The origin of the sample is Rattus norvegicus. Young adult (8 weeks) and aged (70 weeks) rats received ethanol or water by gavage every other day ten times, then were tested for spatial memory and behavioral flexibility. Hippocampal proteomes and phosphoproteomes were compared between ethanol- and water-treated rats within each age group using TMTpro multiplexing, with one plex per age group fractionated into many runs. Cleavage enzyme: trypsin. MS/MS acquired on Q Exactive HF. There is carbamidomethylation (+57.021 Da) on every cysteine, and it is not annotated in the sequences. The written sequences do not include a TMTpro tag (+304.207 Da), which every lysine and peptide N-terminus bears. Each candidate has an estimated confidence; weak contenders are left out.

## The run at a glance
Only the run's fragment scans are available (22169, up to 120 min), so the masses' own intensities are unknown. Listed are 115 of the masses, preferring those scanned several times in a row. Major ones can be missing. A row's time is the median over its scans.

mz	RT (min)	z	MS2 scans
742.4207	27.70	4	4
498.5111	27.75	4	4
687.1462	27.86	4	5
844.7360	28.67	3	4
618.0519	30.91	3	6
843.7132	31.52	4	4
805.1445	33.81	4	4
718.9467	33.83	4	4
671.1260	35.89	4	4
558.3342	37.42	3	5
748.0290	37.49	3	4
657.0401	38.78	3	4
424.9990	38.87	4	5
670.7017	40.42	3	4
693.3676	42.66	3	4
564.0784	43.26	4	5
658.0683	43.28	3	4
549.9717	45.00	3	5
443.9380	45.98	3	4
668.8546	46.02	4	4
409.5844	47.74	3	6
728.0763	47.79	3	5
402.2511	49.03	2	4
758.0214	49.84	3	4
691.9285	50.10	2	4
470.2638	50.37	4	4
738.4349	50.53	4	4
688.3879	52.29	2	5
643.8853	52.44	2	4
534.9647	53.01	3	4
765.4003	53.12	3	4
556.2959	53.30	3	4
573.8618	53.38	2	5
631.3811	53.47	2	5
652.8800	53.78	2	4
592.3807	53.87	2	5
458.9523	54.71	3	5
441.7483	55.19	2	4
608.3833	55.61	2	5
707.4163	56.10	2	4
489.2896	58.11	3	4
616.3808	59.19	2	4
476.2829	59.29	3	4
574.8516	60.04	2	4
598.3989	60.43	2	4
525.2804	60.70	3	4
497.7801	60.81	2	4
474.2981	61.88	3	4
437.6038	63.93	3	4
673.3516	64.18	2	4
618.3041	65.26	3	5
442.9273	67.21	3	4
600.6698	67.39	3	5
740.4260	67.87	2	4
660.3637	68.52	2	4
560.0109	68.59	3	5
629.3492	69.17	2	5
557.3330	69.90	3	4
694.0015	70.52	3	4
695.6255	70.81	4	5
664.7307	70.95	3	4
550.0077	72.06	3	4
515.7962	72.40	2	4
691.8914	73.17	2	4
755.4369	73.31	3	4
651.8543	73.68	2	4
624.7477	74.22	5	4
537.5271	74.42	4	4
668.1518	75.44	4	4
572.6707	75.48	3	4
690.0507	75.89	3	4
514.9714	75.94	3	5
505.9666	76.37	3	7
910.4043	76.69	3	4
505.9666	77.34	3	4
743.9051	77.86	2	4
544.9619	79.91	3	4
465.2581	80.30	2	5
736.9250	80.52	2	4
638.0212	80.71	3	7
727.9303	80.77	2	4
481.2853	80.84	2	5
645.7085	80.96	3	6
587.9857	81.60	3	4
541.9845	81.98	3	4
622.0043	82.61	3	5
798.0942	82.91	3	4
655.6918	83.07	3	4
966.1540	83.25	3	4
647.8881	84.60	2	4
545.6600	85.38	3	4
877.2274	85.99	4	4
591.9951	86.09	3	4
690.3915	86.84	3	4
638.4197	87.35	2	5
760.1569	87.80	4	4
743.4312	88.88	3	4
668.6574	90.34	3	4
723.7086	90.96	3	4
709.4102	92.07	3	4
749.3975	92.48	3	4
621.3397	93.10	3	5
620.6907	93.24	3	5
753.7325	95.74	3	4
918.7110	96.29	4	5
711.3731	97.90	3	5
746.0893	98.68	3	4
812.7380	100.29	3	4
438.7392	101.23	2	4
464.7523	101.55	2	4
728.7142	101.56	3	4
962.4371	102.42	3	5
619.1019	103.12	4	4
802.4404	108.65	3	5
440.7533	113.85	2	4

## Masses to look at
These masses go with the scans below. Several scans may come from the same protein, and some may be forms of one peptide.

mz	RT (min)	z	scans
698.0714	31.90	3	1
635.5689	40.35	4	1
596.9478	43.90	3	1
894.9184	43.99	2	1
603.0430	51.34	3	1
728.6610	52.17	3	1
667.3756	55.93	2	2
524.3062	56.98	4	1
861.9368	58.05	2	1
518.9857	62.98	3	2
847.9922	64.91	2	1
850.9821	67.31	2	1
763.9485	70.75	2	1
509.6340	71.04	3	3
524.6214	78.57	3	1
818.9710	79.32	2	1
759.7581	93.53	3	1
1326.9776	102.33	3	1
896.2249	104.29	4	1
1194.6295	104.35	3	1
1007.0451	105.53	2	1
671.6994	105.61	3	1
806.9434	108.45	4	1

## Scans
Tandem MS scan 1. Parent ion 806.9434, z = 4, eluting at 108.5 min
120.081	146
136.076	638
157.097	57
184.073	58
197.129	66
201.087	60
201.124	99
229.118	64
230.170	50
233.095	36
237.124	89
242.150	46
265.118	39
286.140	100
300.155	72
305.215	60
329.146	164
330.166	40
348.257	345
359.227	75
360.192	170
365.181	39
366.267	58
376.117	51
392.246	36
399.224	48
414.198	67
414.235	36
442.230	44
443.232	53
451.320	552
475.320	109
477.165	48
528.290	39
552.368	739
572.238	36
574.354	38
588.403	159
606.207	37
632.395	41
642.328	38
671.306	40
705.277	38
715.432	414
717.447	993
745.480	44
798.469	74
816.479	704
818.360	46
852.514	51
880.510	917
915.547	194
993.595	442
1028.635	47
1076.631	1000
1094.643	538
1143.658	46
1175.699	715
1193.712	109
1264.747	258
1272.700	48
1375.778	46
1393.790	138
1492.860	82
Assignment: GILEYLTVAEVVETMEDLVTYTK (prob. 0.99)
Assigned peaks: {"y1 +K": 451.320, "y2 +T": 552.368, "y3 +Y": 715.432, "y4 +T": 816.479, "y5 +V": 915.547, "y6 +L": 1028.635, "y7 +D": 1143.658, "y8 +E": 1272.700, "b2 +GI": 475.320, "b3 +L": 588.403, "b4 +E": 717.447, "b5 +Y": 880.510, "b6 +L": 993.595, "b7 +T": 1094.643, "b8 +V": 1193.712, "b9 +A": 1264.747, "b10 +E": 1393.790, "b11 +V": 1492.860, "y4-18": 798.469, "b7-18": 1076.631, "b8-18": 1175.699, "b10-18": 1375.778, "a5": 852.514, "int AE": 201.087, "int TV": 201.124, "int EV": 229.118, "int TM": 233.095, "int TY-28": 237.124, "int TY": 265.118, "int VAE": 300.155, "int VET": 330.166, "int MED": 376.117, "int VAEV": 399.224, "int TMED": 477.165, "Y immonium": 136.076, "cleaved tag": 305.215}

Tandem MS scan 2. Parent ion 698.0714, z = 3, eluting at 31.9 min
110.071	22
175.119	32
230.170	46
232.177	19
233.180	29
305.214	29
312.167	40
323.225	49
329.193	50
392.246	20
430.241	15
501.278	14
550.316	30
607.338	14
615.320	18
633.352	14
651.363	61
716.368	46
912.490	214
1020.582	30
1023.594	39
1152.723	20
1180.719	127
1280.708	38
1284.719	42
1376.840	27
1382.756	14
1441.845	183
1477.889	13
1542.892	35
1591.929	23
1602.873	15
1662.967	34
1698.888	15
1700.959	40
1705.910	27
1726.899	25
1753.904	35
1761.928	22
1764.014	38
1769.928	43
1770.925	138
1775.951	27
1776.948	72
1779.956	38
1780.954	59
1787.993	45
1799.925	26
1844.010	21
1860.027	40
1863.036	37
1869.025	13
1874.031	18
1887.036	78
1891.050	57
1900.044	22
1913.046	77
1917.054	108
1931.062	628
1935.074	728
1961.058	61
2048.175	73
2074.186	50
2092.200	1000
Assignment: SGTTPKPVTNATPGR (prob. 0.99)
Assigned peaks: {"y1 +R": 175.119, "y3 +PG": 329.193, "y4 +T": 430.241, "y5 +A": 501.278, "y6 +N": 615.320, "y7 +T": 716.368, "y9 +PV": 912.490, "y11 +PK": 1441.845, "y12 +T": 1542.892, "y14 +GT": 1700.959, "b1 +S": 392.246, "b3 +GT": 550.316, "b4 +T": 651.363, "b6 +PK": 1180.719, "b8 +PV": 1376.840, "b9 +T": 1477.889, "b10 +N": 1591.929, "b11 +A": 1662.967, "b12 +T": 1764.014, "y3-17": 312.167, "b4-18": 633.352, "a6": 1152.723, "p": 2092.200, "cleaved tag": 305.214}

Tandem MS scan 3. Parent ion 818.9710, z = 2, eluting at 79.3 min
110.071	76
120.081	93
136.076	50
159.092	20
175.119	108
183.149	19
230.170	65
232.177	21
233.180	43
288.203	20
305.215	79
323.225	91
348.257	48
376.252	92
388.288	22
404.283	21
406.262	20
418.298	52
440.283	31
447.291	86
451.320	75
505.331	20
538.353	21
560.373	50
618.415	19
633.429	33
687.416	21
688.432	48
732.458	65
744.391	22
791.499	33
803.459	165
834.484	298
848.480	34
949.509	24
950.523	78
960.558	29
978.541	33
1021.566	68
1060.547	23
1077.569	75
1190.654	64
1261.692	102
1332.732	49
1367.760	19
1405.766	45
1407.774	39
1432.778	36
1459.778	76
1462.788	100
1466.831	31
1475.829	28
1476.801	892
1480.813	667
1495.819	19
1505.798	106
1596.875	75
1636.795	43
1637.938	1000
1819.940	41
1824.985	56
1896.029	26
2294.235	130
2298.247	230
Assignment: AALQDFAQVTLR (prob. 0.99)
Assigned peaks: {"y1 +R": 175.119, "y2 +L": 288.203, "y6": 687.416, "y7 +F": 834.484, "y8 +D": 949.509, "y9 +Q": 1077.569, "y10 +L": 1190.654, "y11 +A": 1261.692, "b1 +A": 376.252, "b2 +A": 447.291, "b3 +L": 560.373, "b4 +Q": 688.432, "b5 +D": 803.459, "b6 +F": 950.523, "b7 +A": 1021.566, "y9-17": 1060.547, "a1": 348.257, "F immonium": 120.081, "cleaved tag": 305.215}

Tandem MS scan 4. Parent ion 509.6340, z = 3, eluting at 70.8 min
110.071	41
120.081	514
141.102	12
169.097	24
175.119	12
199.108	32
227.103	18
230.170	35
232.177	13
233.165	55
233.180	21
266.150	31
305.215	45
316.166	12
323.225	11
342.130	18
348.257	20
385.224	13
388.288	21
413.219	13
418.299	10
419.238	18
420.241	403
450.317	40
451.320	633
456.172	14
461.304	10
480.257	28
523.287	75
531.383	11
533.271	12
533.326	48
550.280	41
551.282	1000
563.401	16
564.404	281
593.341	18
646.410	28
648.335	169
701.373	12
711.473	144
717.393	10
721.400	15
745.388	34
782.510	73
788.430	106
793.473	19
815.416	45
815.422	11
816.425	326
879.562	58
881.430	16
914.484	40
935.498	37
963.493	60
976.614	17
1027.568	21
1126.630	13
Assignment: DMPPAFIK (prob. 0.99)
Assigned peaks: {"y1 +K": 451.320, "y2 +I": 564.404, "y3 +F": 711.473, "y4 +A": 782.510, "y5 +P": 879.562, "y6 +P": 976.614, "b1 +D": 420.241, "b2 +M": 551.282, "b3 +P": 648.335, "b4 +P": 745.388, "b5 +A": 816.425, "b6 +F": 963.493, "b2-18": 533.271, "a2": 523.287, "a4": 717.393, "a5": 788.430, "a6": 935.498, "int PA-28": 141.102, "int PA": 169.097, "int PPA": 266.150, "int PAF": 316.166, "int PPAF": 413.219, "F immonium": 120.081, "cleaved tag": 305.215}

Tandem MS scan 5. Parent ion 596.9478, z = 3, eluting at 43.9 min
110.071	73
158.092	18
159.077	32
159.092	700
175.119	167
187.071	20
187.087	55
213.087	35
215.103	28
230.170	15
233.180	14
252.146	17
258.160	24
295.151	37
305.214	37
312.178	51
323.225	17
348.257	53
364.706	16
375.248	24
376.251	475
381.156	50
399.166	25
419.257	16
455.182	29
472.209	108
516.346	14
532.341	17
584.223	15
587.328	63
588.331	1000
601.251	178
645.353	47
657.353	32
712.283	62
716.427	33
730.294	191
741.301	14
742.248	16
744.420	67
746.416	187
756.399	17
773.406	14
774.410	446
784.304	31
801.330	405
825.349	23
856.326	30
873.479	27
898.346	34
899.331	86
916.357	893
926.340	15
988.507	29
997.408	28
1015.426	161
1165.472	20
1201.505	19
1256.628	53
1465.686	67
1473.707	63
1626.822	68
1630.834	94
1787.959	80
Assignment: APDWVDAEECHR (prob. 0.99)
Assigned peaks: {"y1 +R": 175.119, "y2 +H": 312.178, "y3 +C": 472.209, "y4 +E": 601.251, "y5 +E": 730.294, "y6 +A": 801.330, "y7 +D": 916.357, "y8 +V": 1015.426, "y9 +W": 1201.505, "b1 +A": 376.251, "b3 +PD": 588.331, "b4 +W": 774.410, "b5 +V": 873.479, "b6 +D": 988.507, "y1-17": 158.092, "y2-17": 295.151, "y3-17": 455.182, "y4-17": 584.223, "y5-18": 712.283, "y6-17": 784.304, "y7-18": 898.346, "y7-17": 899.331, "y8-18": 997.408, "b4-18": 756.399, "a1": 348.257, "a4": 746.416, "int DA-28": 159.077, "int DA": 187.071, "int PD": 213.087, "int VD": 215.103, "int PDW": 399.166, "H immonium": 110.071, "W immonium": 159.092, "cleaved tag": 305.214}

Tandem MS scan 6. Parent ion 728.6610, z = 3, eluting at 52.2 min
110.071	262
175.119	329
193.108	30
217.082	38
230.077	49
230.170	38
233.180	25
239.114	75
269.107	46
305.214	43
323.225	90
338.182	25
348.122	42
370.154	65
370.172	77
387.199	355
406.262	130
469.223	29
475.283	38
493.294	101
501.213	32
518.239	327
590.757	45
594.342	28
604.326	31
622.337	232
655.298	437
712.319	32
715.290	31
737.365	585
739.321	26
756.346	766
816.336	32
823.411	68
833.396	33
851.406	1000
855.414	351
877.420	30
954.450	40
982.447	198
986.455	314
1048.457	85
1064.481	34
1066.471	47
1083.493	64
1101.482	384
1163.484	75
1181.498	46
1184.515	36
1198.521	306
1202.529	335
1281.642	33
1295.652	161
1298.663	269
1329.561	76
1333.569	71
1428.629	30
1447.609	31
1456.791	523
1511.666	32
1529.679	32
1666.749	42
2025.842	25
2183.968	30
Assignment: TSEDNMTDMVTHMPDR (prob. 0.99)
Assigned peaks: {"y1 +R": 175.119, "y3 +PD": 387.199, "y4 +M": 518.239, "y5 +H": 655.298, "y6 +T": 756.346, "y7 +V": 855.414, "y8 +M": 986.455, "y9 +D": 1101.482, "y10 +T": 1202.529, "y11 +M": 1333.569, "y12 +N": 1447.609, "b1 +T": 406.262, "b2 +S": 493.294, "b3 +E": 622.337, "b4 +D": 737.365, "b5 +N": 851.406, "b6 +M": 982.447, "b7 +T": 1083.493, "b8 +D": 1198.521, "b9 +M": 1329.561, "b10 +V": 1428.629, "b11 +T": 1529.679, "b12 +H": 1666.749, "y3-17": 370.172, "y4-17": 501.213, "y6-17": 739.321, "y10-18": 1184.515, "b2-18": 475.283, "b3-18": 604.326, "b5-18": 833.396, "b7-17": 1066.471, "b8-17": 1181.498, "b11-18": 1511.666, "a3": 594.342, "a5": 823.411, "a6": 954.450, "p": 2183.968, "int SE": 217.082, "int DN": 230.077, "int TH": 239.114, "int HM": 269.107, "int VTH": 338.182, "int MTD": 348.122, "int THM": 370.154, "int MVTH": 469.223, "H immonium": 110.071, "cleaved tag": 305.214}

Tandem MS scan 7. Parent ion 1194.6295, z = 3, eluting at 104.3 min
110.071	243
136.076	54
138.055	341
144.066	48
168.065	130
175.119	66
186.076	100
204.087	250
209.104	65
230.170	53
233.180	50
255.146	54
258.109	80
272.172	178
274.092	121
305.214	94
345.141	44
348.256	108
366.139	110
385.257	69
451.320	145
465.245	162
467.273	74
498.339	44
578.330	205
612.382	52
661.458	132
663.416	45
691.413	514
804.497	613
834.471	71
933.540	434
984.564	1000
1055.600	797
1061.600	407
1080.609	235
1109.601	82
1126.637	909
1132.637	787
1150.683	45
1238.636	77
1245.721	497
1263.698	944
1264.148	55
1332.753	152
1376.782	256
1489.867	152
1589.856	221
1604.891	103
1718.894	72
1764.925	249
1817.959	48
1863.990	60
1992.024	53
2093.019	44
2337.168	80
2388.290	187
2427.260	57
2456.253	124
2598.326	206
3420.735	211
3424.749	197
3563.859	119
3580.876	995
Assignment: CLLIEQALSQEEVCDLLHAAPFQNILPR (prob. 0.99)
Assigned peaks: {"y1 +R": 175.119, "y2 +P": 272.172, "y3 +L": 385.257, "y4 +I": 498.339, "y5 +N": 612.382, "y8 +PFQ": 984.564, "y9 +A": 1055.600, "y10 +A": 1126.637, "y11 +H": 1263.698, "y12 +L": 1376.782, "y13 +L": 1489.867, "y14 +D": 1604.891, "y15 +C": 1764.925, "y16 +V": 1863.990, "y20": 2337.168, "b1 +C": 465.245, "b2 +L": 578.330, "b3 +L": 691.413, "b4 +I": 804.497, "b5 +E": 933.540, "b6 +Q": 1061.600, "b7 +A": 1132.637, "b8 +L": 1245.721, "b9 +S": 1332.753, "b11 +QE": 1589.856, "b12 +E": 1718.894, "b13 +V": 1817.959, "b15 +CD": 2093.019, "b18 +LLH": 2456.253, "b19(2+) +A": 1264.148, "b20 +A": 2598.326, "y2-17": 255.146, "y10-17": 1109.601, "a3": 663.416, "int HA": 209.104, "int EQ": 258.109, "int SQE": 345.141, "H immonium": 110.071, "cleaved tag": 305.214}

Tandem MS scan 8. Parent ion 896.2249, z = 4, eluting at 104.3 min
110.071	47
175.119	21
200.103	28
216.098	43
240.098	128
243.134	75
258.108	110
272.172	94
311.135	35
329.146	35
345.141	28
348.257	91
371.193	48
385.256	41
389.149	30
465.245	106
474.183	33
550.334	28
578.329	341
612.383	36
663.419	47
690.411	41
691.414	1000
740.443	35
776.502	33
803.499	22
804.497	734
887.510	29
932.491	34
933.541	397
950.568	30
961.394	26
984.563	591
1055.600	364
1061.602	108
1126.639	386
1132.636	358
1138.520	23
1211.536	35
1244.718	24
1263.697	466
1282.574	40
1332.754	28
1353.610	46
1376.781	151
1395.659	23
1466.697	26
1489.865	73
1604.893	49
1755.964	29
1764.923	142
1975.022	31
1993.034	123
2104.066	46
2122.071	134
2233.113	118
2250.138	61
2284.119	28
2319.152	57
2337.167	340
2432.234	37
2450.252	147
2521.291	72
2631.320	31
The same neutral mass as scan 7, at another charge and at about the same time. Recurring here: scan 7's y9, y10, y11, y12, y13, y14, y15 and y20.
Assignment: CLLIEQALSQEEVCDLLHAAPFQNILPR (prob. 0.99)
Assigned peaks: {"y1 +R": 175.119, "y2 +P": 272.172, "y3 +L": 385.256, "y5 +NI": 612.383, "y6 +Q": 740.443, "y7 +F": 887.510, "y8 +P": 984.563, "y9 +A": 1055.600, "y10 +A": 1126.639, "y11 +H": 1263.697, "y12 +L": 1376.781, "y13 +L": 1489.865, "y14 +D": 1604.893, "y15 +C": 1764.923, "y16(2+) +V": 932.491, "y17 +E": 1993.034, "y18 +E": 2122.071, "y19 +Q": 2250.138, "y20 +S": 2337.167, "y21 +L": 2450.252, "y22 +A": 2521.291, "b1 +C": 465.245, "b2 +L": 578.329, "b3 +L": 691.414, "b4 +I": 804.497, "b5 +E": 933.541, "b6 +Q": 1061.602, "b7 +A": 1132.636, "b9 +LS": 1332.754, "y17-18": 1975.022, "y18-18": 2104.066, "y19-17": 2233.113, "y21-18": 2432.234, "y23-18": 2631.320, "a2": 550.334, "a3": 663.419, "a4": 776.502, "int QA": 200.103, "int SQ": 216.098, "int EQ-18": 240.098, "int IE": 243.134, "int EQ": 258.108, "int EQA-18": 311.135, "int EQA": 329.146, "int SQE": 345.141, "int IEQ": 371.193, "int EVC": 389.149, "int SQEE": 474.183, "H immonium": 110.071}

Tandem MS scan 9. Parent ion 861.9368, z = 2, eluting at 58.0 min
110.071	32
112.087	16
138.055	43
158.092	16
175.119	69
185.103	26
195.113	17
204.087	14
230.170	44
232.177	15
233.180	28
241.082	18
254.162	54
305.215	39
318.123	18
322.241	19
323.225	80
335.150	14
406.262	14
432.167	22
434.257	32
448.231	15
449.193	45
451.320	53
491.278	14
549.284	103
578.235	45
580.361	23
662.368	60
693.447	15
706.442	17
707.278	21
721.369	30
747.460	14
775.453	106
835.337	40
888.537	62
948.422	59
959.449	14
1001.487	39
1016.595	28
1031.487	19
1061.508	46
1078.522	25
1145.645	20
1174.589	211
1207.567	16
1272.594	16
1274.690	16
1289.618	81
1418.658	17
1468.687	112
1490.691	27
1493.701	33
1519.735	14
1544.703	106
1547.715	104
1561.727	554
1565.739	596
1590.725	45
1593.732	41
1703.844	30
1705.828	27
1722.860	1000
Assignment: EDLLLQEENCR (prob. 0.99)
Assigned peaks: {"y1 +R": 175.119, "y2 +C": 335.150, "y3 +N": 449.193, "y4 +E": 578.235, "y5 +E": 707.278, "y6 +Q": 835.337, "y7 +L": 948.422, "y8 +L": 1061.508, "y9 +L": 1174.589, "y10 +D": 1289.618, "b1 +E": 434.257, "b2 +D": 549.284, "b3 +L": 662.368, "b4 +L": 775.453, "b5 +L": 888.537, "b6 +Q": 1016.595, "b7 +E": 1145.645, "b8 +E": 1274.690, "y1-17": 158.092, "y2-17": 318.123, "y3-17": 432.167, "y10-17": 1272.594, "a1": 406.262, "a4": 747.460, "p": 1722.860, "R-17 immonium": 112.087, "cleaved tag": 305.215}

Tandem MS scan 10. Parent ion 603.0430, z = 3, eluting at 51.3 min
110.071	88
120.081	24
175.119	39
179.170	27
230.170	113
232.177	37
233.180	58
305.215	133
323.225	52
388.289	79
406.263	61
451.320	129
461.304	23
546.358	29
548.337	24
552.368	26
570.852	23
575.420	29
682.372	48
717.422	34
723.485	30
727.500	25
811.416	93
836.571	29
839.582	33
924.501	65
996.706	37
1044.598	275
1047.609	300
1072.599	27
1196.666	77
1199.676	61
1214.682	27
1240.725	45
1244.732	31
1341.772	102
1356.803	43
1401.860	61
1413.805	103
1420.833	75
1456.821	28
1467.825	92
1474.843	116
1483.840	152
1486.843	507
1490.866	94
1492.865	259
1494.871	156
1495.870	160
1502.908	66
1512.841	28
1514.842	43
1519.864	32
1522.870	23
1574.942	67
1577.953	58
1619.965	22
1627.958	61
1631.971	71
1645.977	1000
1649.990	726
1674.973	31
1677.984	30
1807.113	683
Assignment: TFEELKK (prob. 0.90)
Assigned peaks: {"y1 +K": 451.320, "y3 +LK": 996.706, "y6 +FEE": 1401.860, "b1 +T": 406.263, "b3 +FE": 682.372, "b4 +E": 811.416, "b5 +L": 924.501, "b6 +K": 1356.803, "p": 1807.113, "F immonium": 120.081, "cleaved tag": 305.215}

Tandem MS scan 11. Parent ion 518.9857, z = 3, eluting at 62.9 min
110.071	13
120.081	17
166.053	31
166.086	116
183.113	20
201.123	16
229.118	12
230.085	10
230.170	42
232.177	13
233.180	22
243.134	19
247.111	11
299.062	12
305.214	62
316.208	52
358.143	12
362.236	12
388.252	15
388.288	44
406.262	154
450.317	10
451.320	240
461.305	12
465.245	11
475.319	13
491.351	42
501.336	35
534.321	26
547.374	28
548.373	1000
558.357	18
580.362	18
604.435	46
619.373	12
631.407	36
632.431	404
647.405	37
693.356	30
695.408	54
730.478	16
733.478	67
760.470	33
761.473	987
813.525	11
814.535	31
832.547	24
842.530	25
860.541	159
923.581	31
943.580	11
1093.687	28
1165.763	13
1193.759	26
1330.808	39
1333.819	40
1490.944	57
Assignment: TLIEVM[Oxidation]PK (prob. 0.99)
Assigned peaks: {"y1 +K": 451.320, "y2 +P": 548.373, "y3 +M[Oxidation]": 695.408, "b1 +T": 406.262, "b3 +LI": 632.431, "b4 +E": 761.473, "b5 +V": 860.541, "y3-64": 631.407, "y4-64": 730.478, "b2-18": 501.336, "b5-18": 842.530, "b6-64": 943.580, "a2": 491.351, "a3": 604.435, "a4": 733.478, "a5": 832.547, "int EV-28": 201.123, "int EV": 229.118, "int IE": 243.134, "int VM[Oxidation]": 247.111, "cleaved tag": 305.214}

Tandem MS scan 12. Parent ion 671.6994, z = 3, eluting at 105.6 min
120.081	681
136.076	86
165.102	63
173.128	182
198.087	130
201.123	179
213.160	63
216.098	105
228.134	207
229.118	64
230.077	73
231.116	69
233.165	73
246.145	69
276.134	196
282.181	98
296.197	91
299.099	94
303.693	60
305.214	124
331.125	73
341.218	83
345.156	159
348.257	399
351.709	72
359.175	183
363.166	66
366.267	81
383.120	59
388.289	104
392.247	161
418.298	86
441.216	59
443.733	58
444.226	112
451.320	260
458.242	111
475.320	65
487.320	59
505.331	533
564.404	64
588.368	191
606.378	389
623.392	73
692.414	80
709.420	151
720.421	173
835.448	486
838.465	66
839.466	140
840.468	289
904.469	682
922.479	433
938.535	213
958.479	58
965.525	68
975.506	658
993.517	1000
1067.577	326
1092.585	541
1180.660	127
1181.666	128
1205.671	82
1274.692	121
Assignment: SITNDSAVLSLFQSIN (prob. 0.99)
Assigned peaks: {"y2 +IN": 246.145, "b1 +S": 392.247, "b2 +I": 505.331, "b3 +T": 606.378, "b4 +N": 720.421, "b5 +D": 835.448, "b6 +S": 922.479, "b7 +A": 993.517, "b8 +V": 1092.585, "b9 +L": 1205.671, "y2-18": 228.134, "y2-17": 229.118, "b2-18": 487.320, "b3-18": 588.368, "b6-18": 904.469, "b7-18": 975.506, "b10-18": 1274.692, "a7": 965.525, "int LS-28": 173.128, "int TN-18": 198.087, "int LS": 201.123, "int VL": 213.160, "int TN": 216.098, "int ND": 230.077, "int FQ": 276.134, "int TND": 331.125, "int FQS-18": 345.156, "int FQS": 363.166, "F immonium": 120.081, "cleaved tag": 305.214}

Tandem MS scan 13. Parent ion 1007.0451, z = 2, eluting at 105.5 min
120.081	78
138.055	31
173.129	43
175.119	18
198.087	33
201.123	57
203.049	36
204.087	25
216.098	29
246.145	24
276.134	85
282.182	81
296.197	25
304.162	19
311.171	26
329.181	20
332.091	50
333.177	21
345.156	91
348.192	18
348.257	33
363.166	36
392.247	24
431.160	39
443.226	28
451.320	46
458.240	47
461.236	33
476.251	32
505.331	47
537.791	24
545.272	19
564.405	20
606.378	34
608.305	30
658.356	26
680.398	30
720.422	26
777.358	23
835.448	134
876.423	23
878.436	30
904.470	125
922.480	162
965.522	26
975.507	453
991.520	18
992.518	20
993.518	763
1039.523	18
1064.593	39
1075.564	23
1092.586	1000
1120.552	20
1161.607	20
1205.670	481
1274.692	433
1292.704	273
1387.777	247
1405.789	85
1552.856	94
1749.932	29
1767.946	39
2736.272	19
Same neutral mass as scan 12, at another charge and at about the same time. The peaks in common include that scan's b3, b4, b5, b6, b7, b8, b9 and y2.
Assignment: SITNDSAVLSLFQSIN (prob. 0.99)
Assigned peaks: {"y2 +IN": 246.145, "y3 +S": 333.177, "y4 +Q": 461.236, "y5 +F": 608.305, "b1 +S": 392.247, "b2 +I": 505.331, "b3 +T": 606.378, "b4 +N": 720.422, "b5 +D": 835.448, "b6 +S": 922.480, "b7 +A": 993.518, "b8 +V": 1092.586, "b9 +L": 1205.670, "b10 +S": 1292.704, "b11 +L": 1405.789, "b12 +F": 1552.856, "b14 +QS": 1767.946, "y4-18": 443.226, "y11-17": 1161.607, "b6-18": 904.470, "b7-18": 975.507, "b8-17": 1075.564, "b10-18": 1274.692, "b11-18": 1387.777, "b14-18": 1749.932, "a7": 965.522, "a8": 1064.593, "int LS-28": 173.129, "int TN-18": 198.087, "int LS": 201.123, "int TN": 216.098, "int FQ": 276.134, "int ITN-18": 311.171, "int ITN": 329.181, "int FQS-18": 345.156, "int SLF": 348.192, "int FQS": 363.166, "int SLFQ": 476.251, "F immonium": 120.081}

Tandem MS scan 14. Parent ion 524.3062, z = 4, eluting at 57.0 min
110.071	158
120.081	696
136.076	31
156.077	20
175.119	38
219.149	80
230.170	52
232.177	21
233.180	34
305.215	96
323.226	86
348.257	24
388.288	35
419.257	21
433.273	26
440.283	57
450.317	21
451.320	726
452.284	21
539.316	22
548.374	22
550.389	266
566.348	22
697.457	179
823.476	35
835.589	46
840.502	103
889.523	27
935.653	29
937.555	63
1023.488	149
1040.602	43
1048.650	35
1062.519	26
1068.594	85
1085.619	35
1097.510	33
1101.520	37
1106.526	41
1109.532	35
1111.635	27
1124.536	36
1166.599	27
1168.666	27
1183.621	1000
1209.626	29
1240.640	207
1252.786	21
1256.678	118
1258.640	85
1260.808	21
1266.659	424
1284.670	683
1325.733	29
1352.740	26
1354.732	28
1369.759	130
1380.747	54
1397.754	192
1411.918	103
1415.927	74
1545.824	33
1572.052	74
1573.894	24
Assignment: HRLEPMDTIFVK (prob. 0.99)
Assigned peaks: {"y1 +K": 451.320, "y2 +V": 550.389, "y3 +F": 697.457, "b4": 840.502, "b5 +P": 937.555, "b6 +M": 1068.594, "b7 +D": 1183.621, "b8 +T": 1284.670, "b9 +I": 1397.754, "b4-17": 823.476, "b7-17": 1166.599, "b8-18": 1266.659, "a6": 1040.602, "a8": 1256.678, "a9": 1369.759, "H immonium": 110.071, "F immonium": 120.081, "cleaved tag": 305.215}

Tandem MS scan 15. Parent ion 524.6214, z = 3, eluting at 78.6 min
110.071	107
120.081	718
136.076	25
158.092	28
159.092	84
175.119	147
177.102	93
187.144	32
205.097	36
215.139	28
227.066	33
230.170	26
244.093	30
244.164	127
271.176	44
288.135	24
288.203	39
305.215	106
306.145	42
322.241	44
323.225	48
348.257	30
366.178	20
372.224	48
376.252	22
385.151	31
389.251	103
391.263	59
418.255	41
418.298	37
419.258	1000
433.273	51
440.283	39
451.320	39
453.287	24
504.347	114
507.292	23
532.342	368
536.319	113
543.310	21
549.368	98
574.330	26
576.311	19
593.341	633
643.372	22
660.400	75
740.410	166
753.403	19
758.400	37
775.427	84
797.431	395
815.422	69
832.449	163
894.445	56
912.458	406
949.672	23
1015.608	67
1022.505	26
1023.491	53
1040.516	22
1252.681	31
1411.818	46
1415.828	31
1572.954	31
Assignment: NLQDGFGFTLR (prob. 0.99)
Assigned peaks: {"y1 +R": 175.119, "y2 +L": 288.203, "y3 +T": 389.251, "y4 +F": 536.319, "y5 +G": 593.341, "y6 +F": 740.410, "y7 +G": 797.431, "y8 +D": 912.458, "y9 +Q": 1040.516, "b1 +N": 419.258, "b2 +L": 532.342, "b3 +Q": 660.400, "b4 +D": 775.427, "b5 +G": 832.449, "y1-17": 158.092, "y2-17": 271.176, "y3-17": 372.224, "y5-17": 576.311, "y8-18": 894.445, "y9-18": 1022.505, "y9-17": 1023.491, "b3-17": 643.372, "b4-17": 758.400, "b5-17": 815.422, "a1": 391.263, "a2": 504.347, "int GF-28": 177.102, "int TL-28": 187.144, "int GF": 205.097, "int TL": 215.139, "int QD": 244.093, "int GFT-18": 288.135, "int GFT": 306.145, "F immonium": 120.081, "cleaved tag": 305.215}

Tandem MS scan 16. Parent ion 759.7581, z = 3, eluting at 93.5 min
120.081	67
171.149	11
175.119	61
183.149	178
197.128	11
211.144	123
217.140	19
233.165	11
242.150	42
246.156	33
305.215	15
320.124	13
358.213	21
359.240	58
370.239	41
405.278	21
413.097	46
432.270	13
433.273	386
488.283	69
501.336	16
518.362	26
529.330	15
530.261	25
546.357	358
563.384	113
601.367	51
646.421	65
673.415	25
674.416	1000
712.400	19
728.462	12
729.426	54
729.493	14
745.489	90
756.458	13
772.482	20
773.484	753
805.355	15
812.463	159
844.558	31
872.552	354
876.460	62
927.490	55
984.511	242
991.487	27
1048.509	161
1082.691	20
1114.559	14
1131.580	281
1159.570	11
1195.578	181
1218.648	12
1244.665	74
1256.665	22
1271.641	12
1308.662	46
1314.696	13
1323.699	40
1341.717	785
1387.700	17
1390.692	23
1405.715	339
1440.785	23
Assignment: QLQVVPLFGDM[Oxidation]QIELAR (prob. 0.99)
Assigned peaks: {"y1 +R": 175.119, "y2 +A": 246.156, "y3 +L": 359.240, "y4 +E": 488.283, "y5 +I": 601.367, "y6 +Q": 729.426, "y7 +M[Oxidation]": 876.460, "y8 +D": 991.487, "y9 +G": 1048.509, "y10 +F": 1195.578, "y11 +L": 1308.662, "y12 +P": 1405.715, "b1 +Q": 433.273, "b2 +L": 546.357, "b3 +Q": 674.416, "b4 +V": 773.484, "b5 +V": 872.552, "b7 +PL": 1082.691, "y6-17": 712.400, "y7-64": 812.463, "y8-64": 927.490, "y9-64": 984.511, "y10-64": 1131.580, "y11-64": 1244.665, "y12-64": 1341.717, "y12-18": 1387.700, "y13-64": 1440.785, "b2-17": 529.330, "b4-17": 756.458, "a1": 405.278, "a2": 518.362, "a3": 646.421, "a4": 745.489, "a5": 844.558, "int PL-28": 183.149, "int VP": 197.128, "int PL": 211.144, "int LQ": 242.150, "int FGD": 320.124, "int PLF": 358.213, "int PLFGD": 530.261, "F immonium": 120.081, "cleaved tag": 305.215}

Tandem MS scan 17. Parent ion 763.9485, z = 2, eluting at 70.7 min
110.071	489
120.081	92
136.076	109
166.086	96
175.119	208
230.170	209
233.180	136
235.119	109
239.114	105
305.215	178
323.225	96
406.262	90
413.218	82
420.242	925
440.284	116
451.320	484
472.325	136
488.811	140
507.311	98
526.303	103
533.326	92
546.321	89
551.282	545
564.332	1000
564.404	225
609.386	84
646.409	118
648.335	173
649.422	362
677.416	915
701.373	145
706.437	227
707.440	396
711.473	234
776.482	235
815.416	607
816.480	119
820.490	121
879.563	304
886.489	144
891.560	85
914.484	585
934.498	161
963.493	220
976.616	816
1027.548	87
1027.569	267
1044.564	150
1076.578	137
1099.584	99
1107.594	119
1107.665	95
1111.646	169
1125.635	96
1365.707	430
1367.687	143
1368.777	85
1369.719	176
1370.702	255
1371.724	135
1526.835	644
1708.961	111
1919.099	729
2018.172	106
The same neutral mass as scan 4, in a different charge state and at about the same time. Shared peaks include that scan's b2, b3, b6, y1, y2, y3, y5 and y6.
Assignment: DMPPAFIK (prob. 0.99)
Assigned peaks: {"y1 +K": 451.320, "y2 +I": 564.404, "y3 +F": 711.473, "y5 +PA": 879.563, "y5(2+)": 440.284, "y6 +P": 976.616, "y6(2+)": 488.811, "y7 +M": 1107.665, "b1 +D": 420.242, "b2 +M": 551.282, "b3 +P": 648.335, "b6 +PAF": 963.493, "b7 +I": 1076.578, "int PPAF": 413.218, "int PPAFI": 526.303, "F immonium": 120.081, "cleaved tag": 305.215}

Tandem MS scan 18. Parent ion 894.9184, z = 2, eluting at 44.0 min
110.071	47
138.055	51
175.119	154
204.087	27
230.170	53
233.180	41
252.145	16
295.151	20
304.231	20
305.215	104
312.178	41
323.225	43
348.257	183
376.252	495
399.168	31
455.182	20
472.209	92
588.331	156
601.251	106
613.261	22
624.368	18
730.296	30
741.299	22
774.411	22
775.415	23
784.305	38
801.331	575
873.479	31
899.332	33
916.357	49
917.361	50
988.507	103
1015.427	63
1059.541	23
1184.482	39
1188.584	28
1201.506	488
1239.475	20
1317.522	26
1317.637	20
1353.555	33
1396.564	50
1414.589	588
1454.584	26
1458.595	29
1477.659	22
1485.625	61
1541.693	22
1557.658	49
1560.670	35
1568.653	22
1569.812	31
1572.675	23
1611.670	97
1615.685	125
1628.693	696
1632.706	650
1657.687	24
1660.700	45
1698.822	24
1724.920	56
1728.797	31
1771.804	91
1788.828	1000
Same neutral mass as scan 5, at another charge and at about the same time. Recurring here: scan 5's y2, y3, y4, y5, y6, y7, y8 and y9.
Assignment: APDWVDAEECHR (prob. 0.99)
Assigned peaks: {"y1 +R": 175.119, "y2 +H": 312.178, "y3 +C": 472.209, "y4 +E": 601.251, "y5 +E": 730.296, "y6 +A": 801.331, "y7 +D": 916.357, "y8 +V": 1015.427, "y9 +W": 1201.506, "b1 +A": 376.252, "b3 +PD": 588.331, "b4 +W": 774.411, "b5 +V": 873.479, "b6 +D": 988.507, "b7 +A": 1059.541, "b8 +E": 1188.584, "b9 +E": 1317.637, "b10 +C": 1477.659, "y2-17": 295.151, "y3-17": 455.182, "y6-17": 784.305, "y7-17": 899.332, "y9-17": 1184.482, "y11-17": 1396.564, "a1": 348.257, "p": 1788.828, "int PDW": 399.168, "int PDWVD": 613.261, "H immonium": 110.071, "cleaved tag": 305.215, "b4 M+1": 775.415, "y7 M+1": 917.361}

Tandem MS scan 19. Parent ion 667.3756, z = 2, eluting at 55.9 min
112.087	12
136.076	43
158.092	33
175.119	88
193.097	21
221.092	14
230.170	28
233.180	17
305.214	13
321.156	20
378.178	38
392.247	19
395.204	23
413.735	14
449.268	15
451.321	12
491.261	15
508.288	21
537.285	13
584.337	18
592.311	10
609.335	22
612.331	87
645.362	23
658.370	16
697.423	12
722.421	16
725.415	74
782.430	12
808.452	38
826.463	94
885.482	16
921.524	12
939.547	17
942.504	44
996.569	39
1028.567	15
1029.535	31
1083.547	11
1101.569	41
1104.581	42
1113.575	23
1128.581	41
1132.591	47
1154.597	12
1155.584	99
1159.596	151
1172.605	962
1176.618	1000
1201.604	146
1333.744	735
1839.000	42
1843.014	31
Assignment: SGYITIGYR (prob. 0.99)
Assigned peaks: {"y1 +R": 175.119, "y3 +GY": 395.204, "y4 +I": 508.288, "y5 +T": 609.335, "y6 +I": 722.421, "y7 +Y": 885.482, "y8 +G": 942.504, "b1 +S": 392.247, "b2 +G": 449.268, "b3 +Y": 612.331, "b4 +I": 725.415, "b5 +T": 826.463, "b6 +I": 939.547, "b7 +G": 996.569, "y1-17": 158.092, "y2-17": 321.156, "y3-17": 378.178, "y4-17": 491.261, "y5-17": 592.311, "b5-18": 808.452, "a3": 584.337, "a4": 697.423, "p-18(2+)": 658.370, "p": 1333.744, "R-17 immonium": 112.087, "Y immonium": 136.076, "cleaved tag": 305.214}

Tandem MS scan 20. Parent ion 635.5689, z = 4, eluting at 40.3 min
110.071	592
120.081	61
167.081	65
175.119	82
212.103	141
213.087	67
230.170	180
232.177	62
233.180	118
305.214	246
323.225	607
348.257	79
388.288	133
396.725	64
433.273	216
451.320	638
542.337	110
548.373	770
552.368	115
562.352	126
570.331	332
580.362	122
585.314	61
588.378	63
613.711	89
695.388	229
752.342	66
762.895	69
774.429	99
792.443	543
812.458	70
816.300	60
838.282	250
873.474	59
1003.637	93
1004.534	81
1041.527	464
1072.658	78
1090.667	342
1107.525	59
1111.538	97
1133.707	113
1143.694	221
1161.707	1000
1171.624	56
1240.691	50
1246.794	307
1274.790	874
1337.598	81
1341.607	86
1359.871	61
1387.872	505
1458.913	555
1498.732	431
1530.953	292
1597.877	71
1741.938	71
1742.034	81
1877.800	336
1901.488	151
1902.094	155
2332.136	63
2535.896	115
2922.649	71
Assignment: QHLENDPGSNEDTDIPK, carrying a sodium ion in place of a proton (+21.982 Da) at an undetermined site (prob. 0.40)
Assigned peaks: {"y1 +K": 451.320, "y2 +P": 548.373, "y11": 1498.732, "b1 +Q": 433.273, "b2 +H": 570.331, "b4 +LE": 812.458, "b6 +ND": 1041.527, "a2": 542.337, "H immonium": 110.071, "cleaved tag": 305.214}

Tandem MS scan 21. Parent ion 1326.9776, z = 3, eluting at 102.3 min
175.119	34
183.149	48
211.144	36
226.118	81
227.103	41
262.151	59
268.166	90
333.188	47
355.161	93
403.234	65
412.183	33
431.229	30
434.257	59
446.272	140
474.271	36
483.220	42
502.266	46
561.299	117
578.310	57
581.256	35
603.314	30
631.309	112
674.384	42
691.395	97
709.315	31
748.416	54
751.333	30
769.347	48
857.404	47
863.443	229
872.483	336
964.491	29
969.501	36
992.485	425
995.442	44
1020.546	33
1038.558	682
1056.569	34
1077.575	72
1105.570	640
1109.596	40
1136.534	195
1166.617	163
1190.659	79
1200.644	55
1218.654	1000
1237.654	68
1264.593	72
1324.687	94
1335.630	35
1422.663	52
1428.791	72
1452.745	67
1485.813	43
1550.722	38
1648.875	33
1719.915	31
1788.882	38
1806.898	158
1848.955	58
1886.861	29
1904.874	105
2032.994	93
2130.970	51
Assignment: EGSLGDELLPLGYAEPEPQEGASAGAPS[Phospho]PTLDLASR (prob. 0.99)
Assigned peaks: {"y1 +R": 175.119, "y2 +S": 262.151, "y3 +A": 333.188, "y4 +L": 446.272, "y5 +D": 561.299, "y6 +L": 674.384, "y8 +PT": 872.483, "y10 +PS[Phospho]": 1136.534, "y12 +GA": 1264.593, "y13 +A": 1335.630, "y14 +S": 1422.663, "y16 +GA": 1550.722, "y19 +PQE": 1904.874, "y21 +PE": 2130.970, "b1 +E": 434.257, "b3 +GS": 578.310, "b4 +L": 691.395, "b5 +G": 748.416, "b6 +D": 863.443, "b7 +E": 992.485, "b8 +L": 1105.570, "b9 +L": 1218.654, "b11 +PL": 1428.791, "b12 +G": 1485.813, "b13 +Y": 1648.875, "b14 +A": 1719.915, "b15 +E": 1848.955, "y10-98": 1038.558, "y11-98": 1109.596, "y12-98": 1166.617, "y13-98": 1237.654, "y14-98": 1324.687, "y16-98": 1452.745, "y19-98": 1806.898, "y19-18": 1886.861, "y21-98": 2032.994, "b9-18": 1200.644, "a7": 964.491, "a8": 1077.575, "a9": 1190.659, "int LP-28": 183.149, "int LP": 211.144, "int PQ": 226.118, "int EP": 227.103, "int PLG": 268.166, "int EPQ": 355.161, "int PQEG": 412.183, "int PLGY": 431.229, "int PQEGA": 483.220, "int PLGYA": 502.266, "int PEPQE": 581.256, "int PLGYAE": 631.309}

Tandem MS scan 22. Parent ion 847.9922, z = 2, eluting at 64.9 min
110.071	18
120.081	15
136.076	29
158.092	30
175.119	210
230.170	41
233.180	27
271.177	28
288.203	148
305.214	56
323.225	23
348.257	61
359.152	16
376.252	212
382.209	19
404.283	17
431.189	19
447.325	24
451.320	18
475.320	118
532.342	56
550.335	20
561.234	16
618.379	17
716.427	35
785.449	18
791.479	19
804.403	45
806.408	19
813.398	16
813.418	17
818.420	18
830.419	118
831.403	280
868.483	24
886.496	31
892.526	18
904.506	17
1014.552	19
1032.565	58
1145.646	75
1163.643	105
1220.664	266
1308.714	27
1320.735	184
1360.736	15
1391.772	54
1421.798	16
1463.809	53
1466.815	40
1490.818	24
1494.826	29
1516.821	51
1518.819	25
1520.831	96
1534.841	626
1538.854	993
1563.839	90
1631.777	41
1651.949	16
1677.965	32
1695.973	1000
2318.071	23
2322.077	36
Assignment: AVGPSSTQLYLVR (prob. 0.99)
Assigned peaks: {"y1 +R": 175.119, "y4 +YLV": 550.335, "y6 +QL": 791.479, "y7 +T": 892.526, "y10 +PSS": 1163.643, "y11 +G": 1220.664, "b1 +A": 376.252, "b2 +V": 475.320, "b3 +G": 532.342, "b5 +PS": 716.427, "b7 +ST": 904.506, "b8 +Q": 1032.565, "b9 +L": 1145.646, "b10 +Y": 1308.714, "b11 +L": 1421.798, "y1-17": 158.092, "b6-18": 785.449, "b7-18": 886.496, "b8-18": 1014.552, "a1": 348.257, "a2": 447.325, "Y immonium": 136.076, "cleaved tag": 305.214}

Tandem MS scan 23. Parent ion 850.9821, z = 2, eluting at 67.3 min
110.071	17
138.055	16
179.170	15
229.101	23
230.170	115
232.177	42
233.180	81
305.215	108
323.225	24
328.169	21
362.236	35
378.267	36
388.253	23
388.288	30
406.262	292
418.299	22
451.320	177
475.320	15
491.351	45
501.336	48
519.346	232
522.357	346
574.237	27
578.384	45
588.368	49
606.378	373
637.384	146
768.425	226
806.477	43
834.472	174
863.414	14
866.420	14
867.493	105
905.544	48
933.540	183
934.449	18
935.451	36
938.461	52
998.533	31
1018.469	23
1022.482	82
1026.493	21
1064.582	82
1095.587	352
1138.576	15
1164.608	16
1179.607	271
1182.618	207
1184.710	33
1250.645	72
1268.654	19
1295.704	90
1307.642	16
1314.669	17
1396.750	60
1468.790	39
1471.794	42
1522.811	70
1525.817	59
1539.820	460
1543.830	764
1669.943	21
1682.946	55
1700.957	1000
Assignment: TISPMVMDAK (prob. 0.99)
Assigned peaks: {"y1 +K": 451.320, "y2 +A": 522.357, "y3 +D": 637.384, "y4 +M": 768.425, "y5 +V": 867.493, "y6 +M": 998.533, "y7 +P": 1095.587, "y8 +S": 1182.618, "y9 +I": 1295.704, "b1 +T": 406.262, "b2 +I": 519.346, "b3 +S": 606.378, "b5 +PM": 834.472, "b6 +V": 933.540, "b7 +M": 1064.582, "b8 +D": 1179.607, "b9 +A": 1250.645, "y8-18": 1164.608, "b2-18": 501.336, "b3-18": 588.368, "a1": 378.267, "a2": 491.351, "a3": 578.384, "a5": 806.477, "a6": 905.544, "p": 1700.957, "int PM": 229.101, "int PMV": 328.169, "int PMVMD": 574.237, "cleaved tag": 305.215}

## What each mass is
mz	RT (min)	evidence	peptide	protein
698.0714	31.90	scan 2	SGTTPKPVTNATPGR	Cdc5l
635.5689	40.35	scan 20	QHLENDPGSNEDTDIPK and a sodium ion in place of a proton (+21.982 Da), position not fixed by the fragments (only a guess)	Txnl1, if the peptide is right
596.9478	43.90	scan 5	APDWVDAEECHR	Hgs
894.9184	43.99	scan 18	APDWVDAEECHR	Hgs
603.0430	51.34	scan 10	TFEELKK	Cdc5l
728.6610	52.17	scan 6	TSEDNMTDMVTHMPDR	Arhgap23
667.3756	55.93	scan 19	SGYITIGYR	Kctd12
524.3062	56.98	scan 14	HRLEPMDTIFVK	Arhgap23
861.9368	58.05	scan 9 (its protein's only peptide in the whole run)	EDLLLQEENCR	Samd9l (rests on one peptide)
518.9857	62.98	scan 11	TLIEVM[Oxidation]PK	Cyfip2
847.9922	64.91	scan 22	AVGPSSTQLYLVR	a variant or close relative of Cyfip2
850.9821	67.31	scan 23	TISPMVMDAK	Vcl
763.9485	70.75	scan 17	DMPPAFIK	Vcl
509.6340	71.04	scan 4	DMPPAFIK	Vcl
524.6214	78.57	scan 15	NLQDGFGFTLR	Arhgap23
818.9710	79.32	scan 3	AALQDFAQVTLR	Cyfip2
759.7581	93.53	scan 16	QLQVVPLFGDM[Oxidation]QIELAR	Cyfip2
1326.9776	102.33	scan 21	EGSLGDELLPLGYAEPEPQEGASAGAPS[Phospho]PTLDLASR	Kctd12
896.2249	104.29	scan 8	CLLIEQALSQEEVCDLLHAAPFQNILPR	Cyfip2
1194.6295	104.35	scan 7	CLLIEQALSQEEVCDLLHAAPFQNILPR	Cyfip2
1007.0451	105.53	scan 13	SITNDSAVLSLFQSIN	Hgs
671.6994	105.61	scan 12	SITNDSAVLSLFQSIN	Hgs
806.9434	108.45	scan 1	GILEYLTVAEVVETMEDLVTYTK	Vcl

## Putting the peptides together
- Scans 1, 4, 17 and 23: 3 peptides of Vinculin (Vcl, P85972). These scans cover residues 73-80, 140-162 and 793-802 of its 1066 residues.
- Scans 2 and 10: 2 peptides of Cell division cycle 5-like protein (Cdc5l, O08837). These scans cover residues 427-441 and 751-757 of its 802 residues.
- Scans 3, 7, 8, 11, 16 and 22: 5 peptides of Cytoplasmic FMR1-interacting protein (Cyfip2, A0A0G2JT63) or of its close relatives.
- Scans 5, 12, 13 and 18: 2 peptides of Hepatocyte growth factor-regulated tyrosine kinase substrate (Hgs, Q9JJ50). These scans cover residues 157-168 and 431-446 of its 776 residues.
- Scans 6, 14 and 15: 3 peptides of Rho GTPase activating protein 23 (Arhgap23, F1M2D4). These scans cover residues 49-59, 119-130 and 1094-1109 of its 1505 residues.
- Scans 19 and 21: 2 peptides of Potassium channel tetramerization domain containing 12 (Kctd12, A0A8I5Y7I2). These scans cover residues 151-186 and 209-217 of its 327 residues.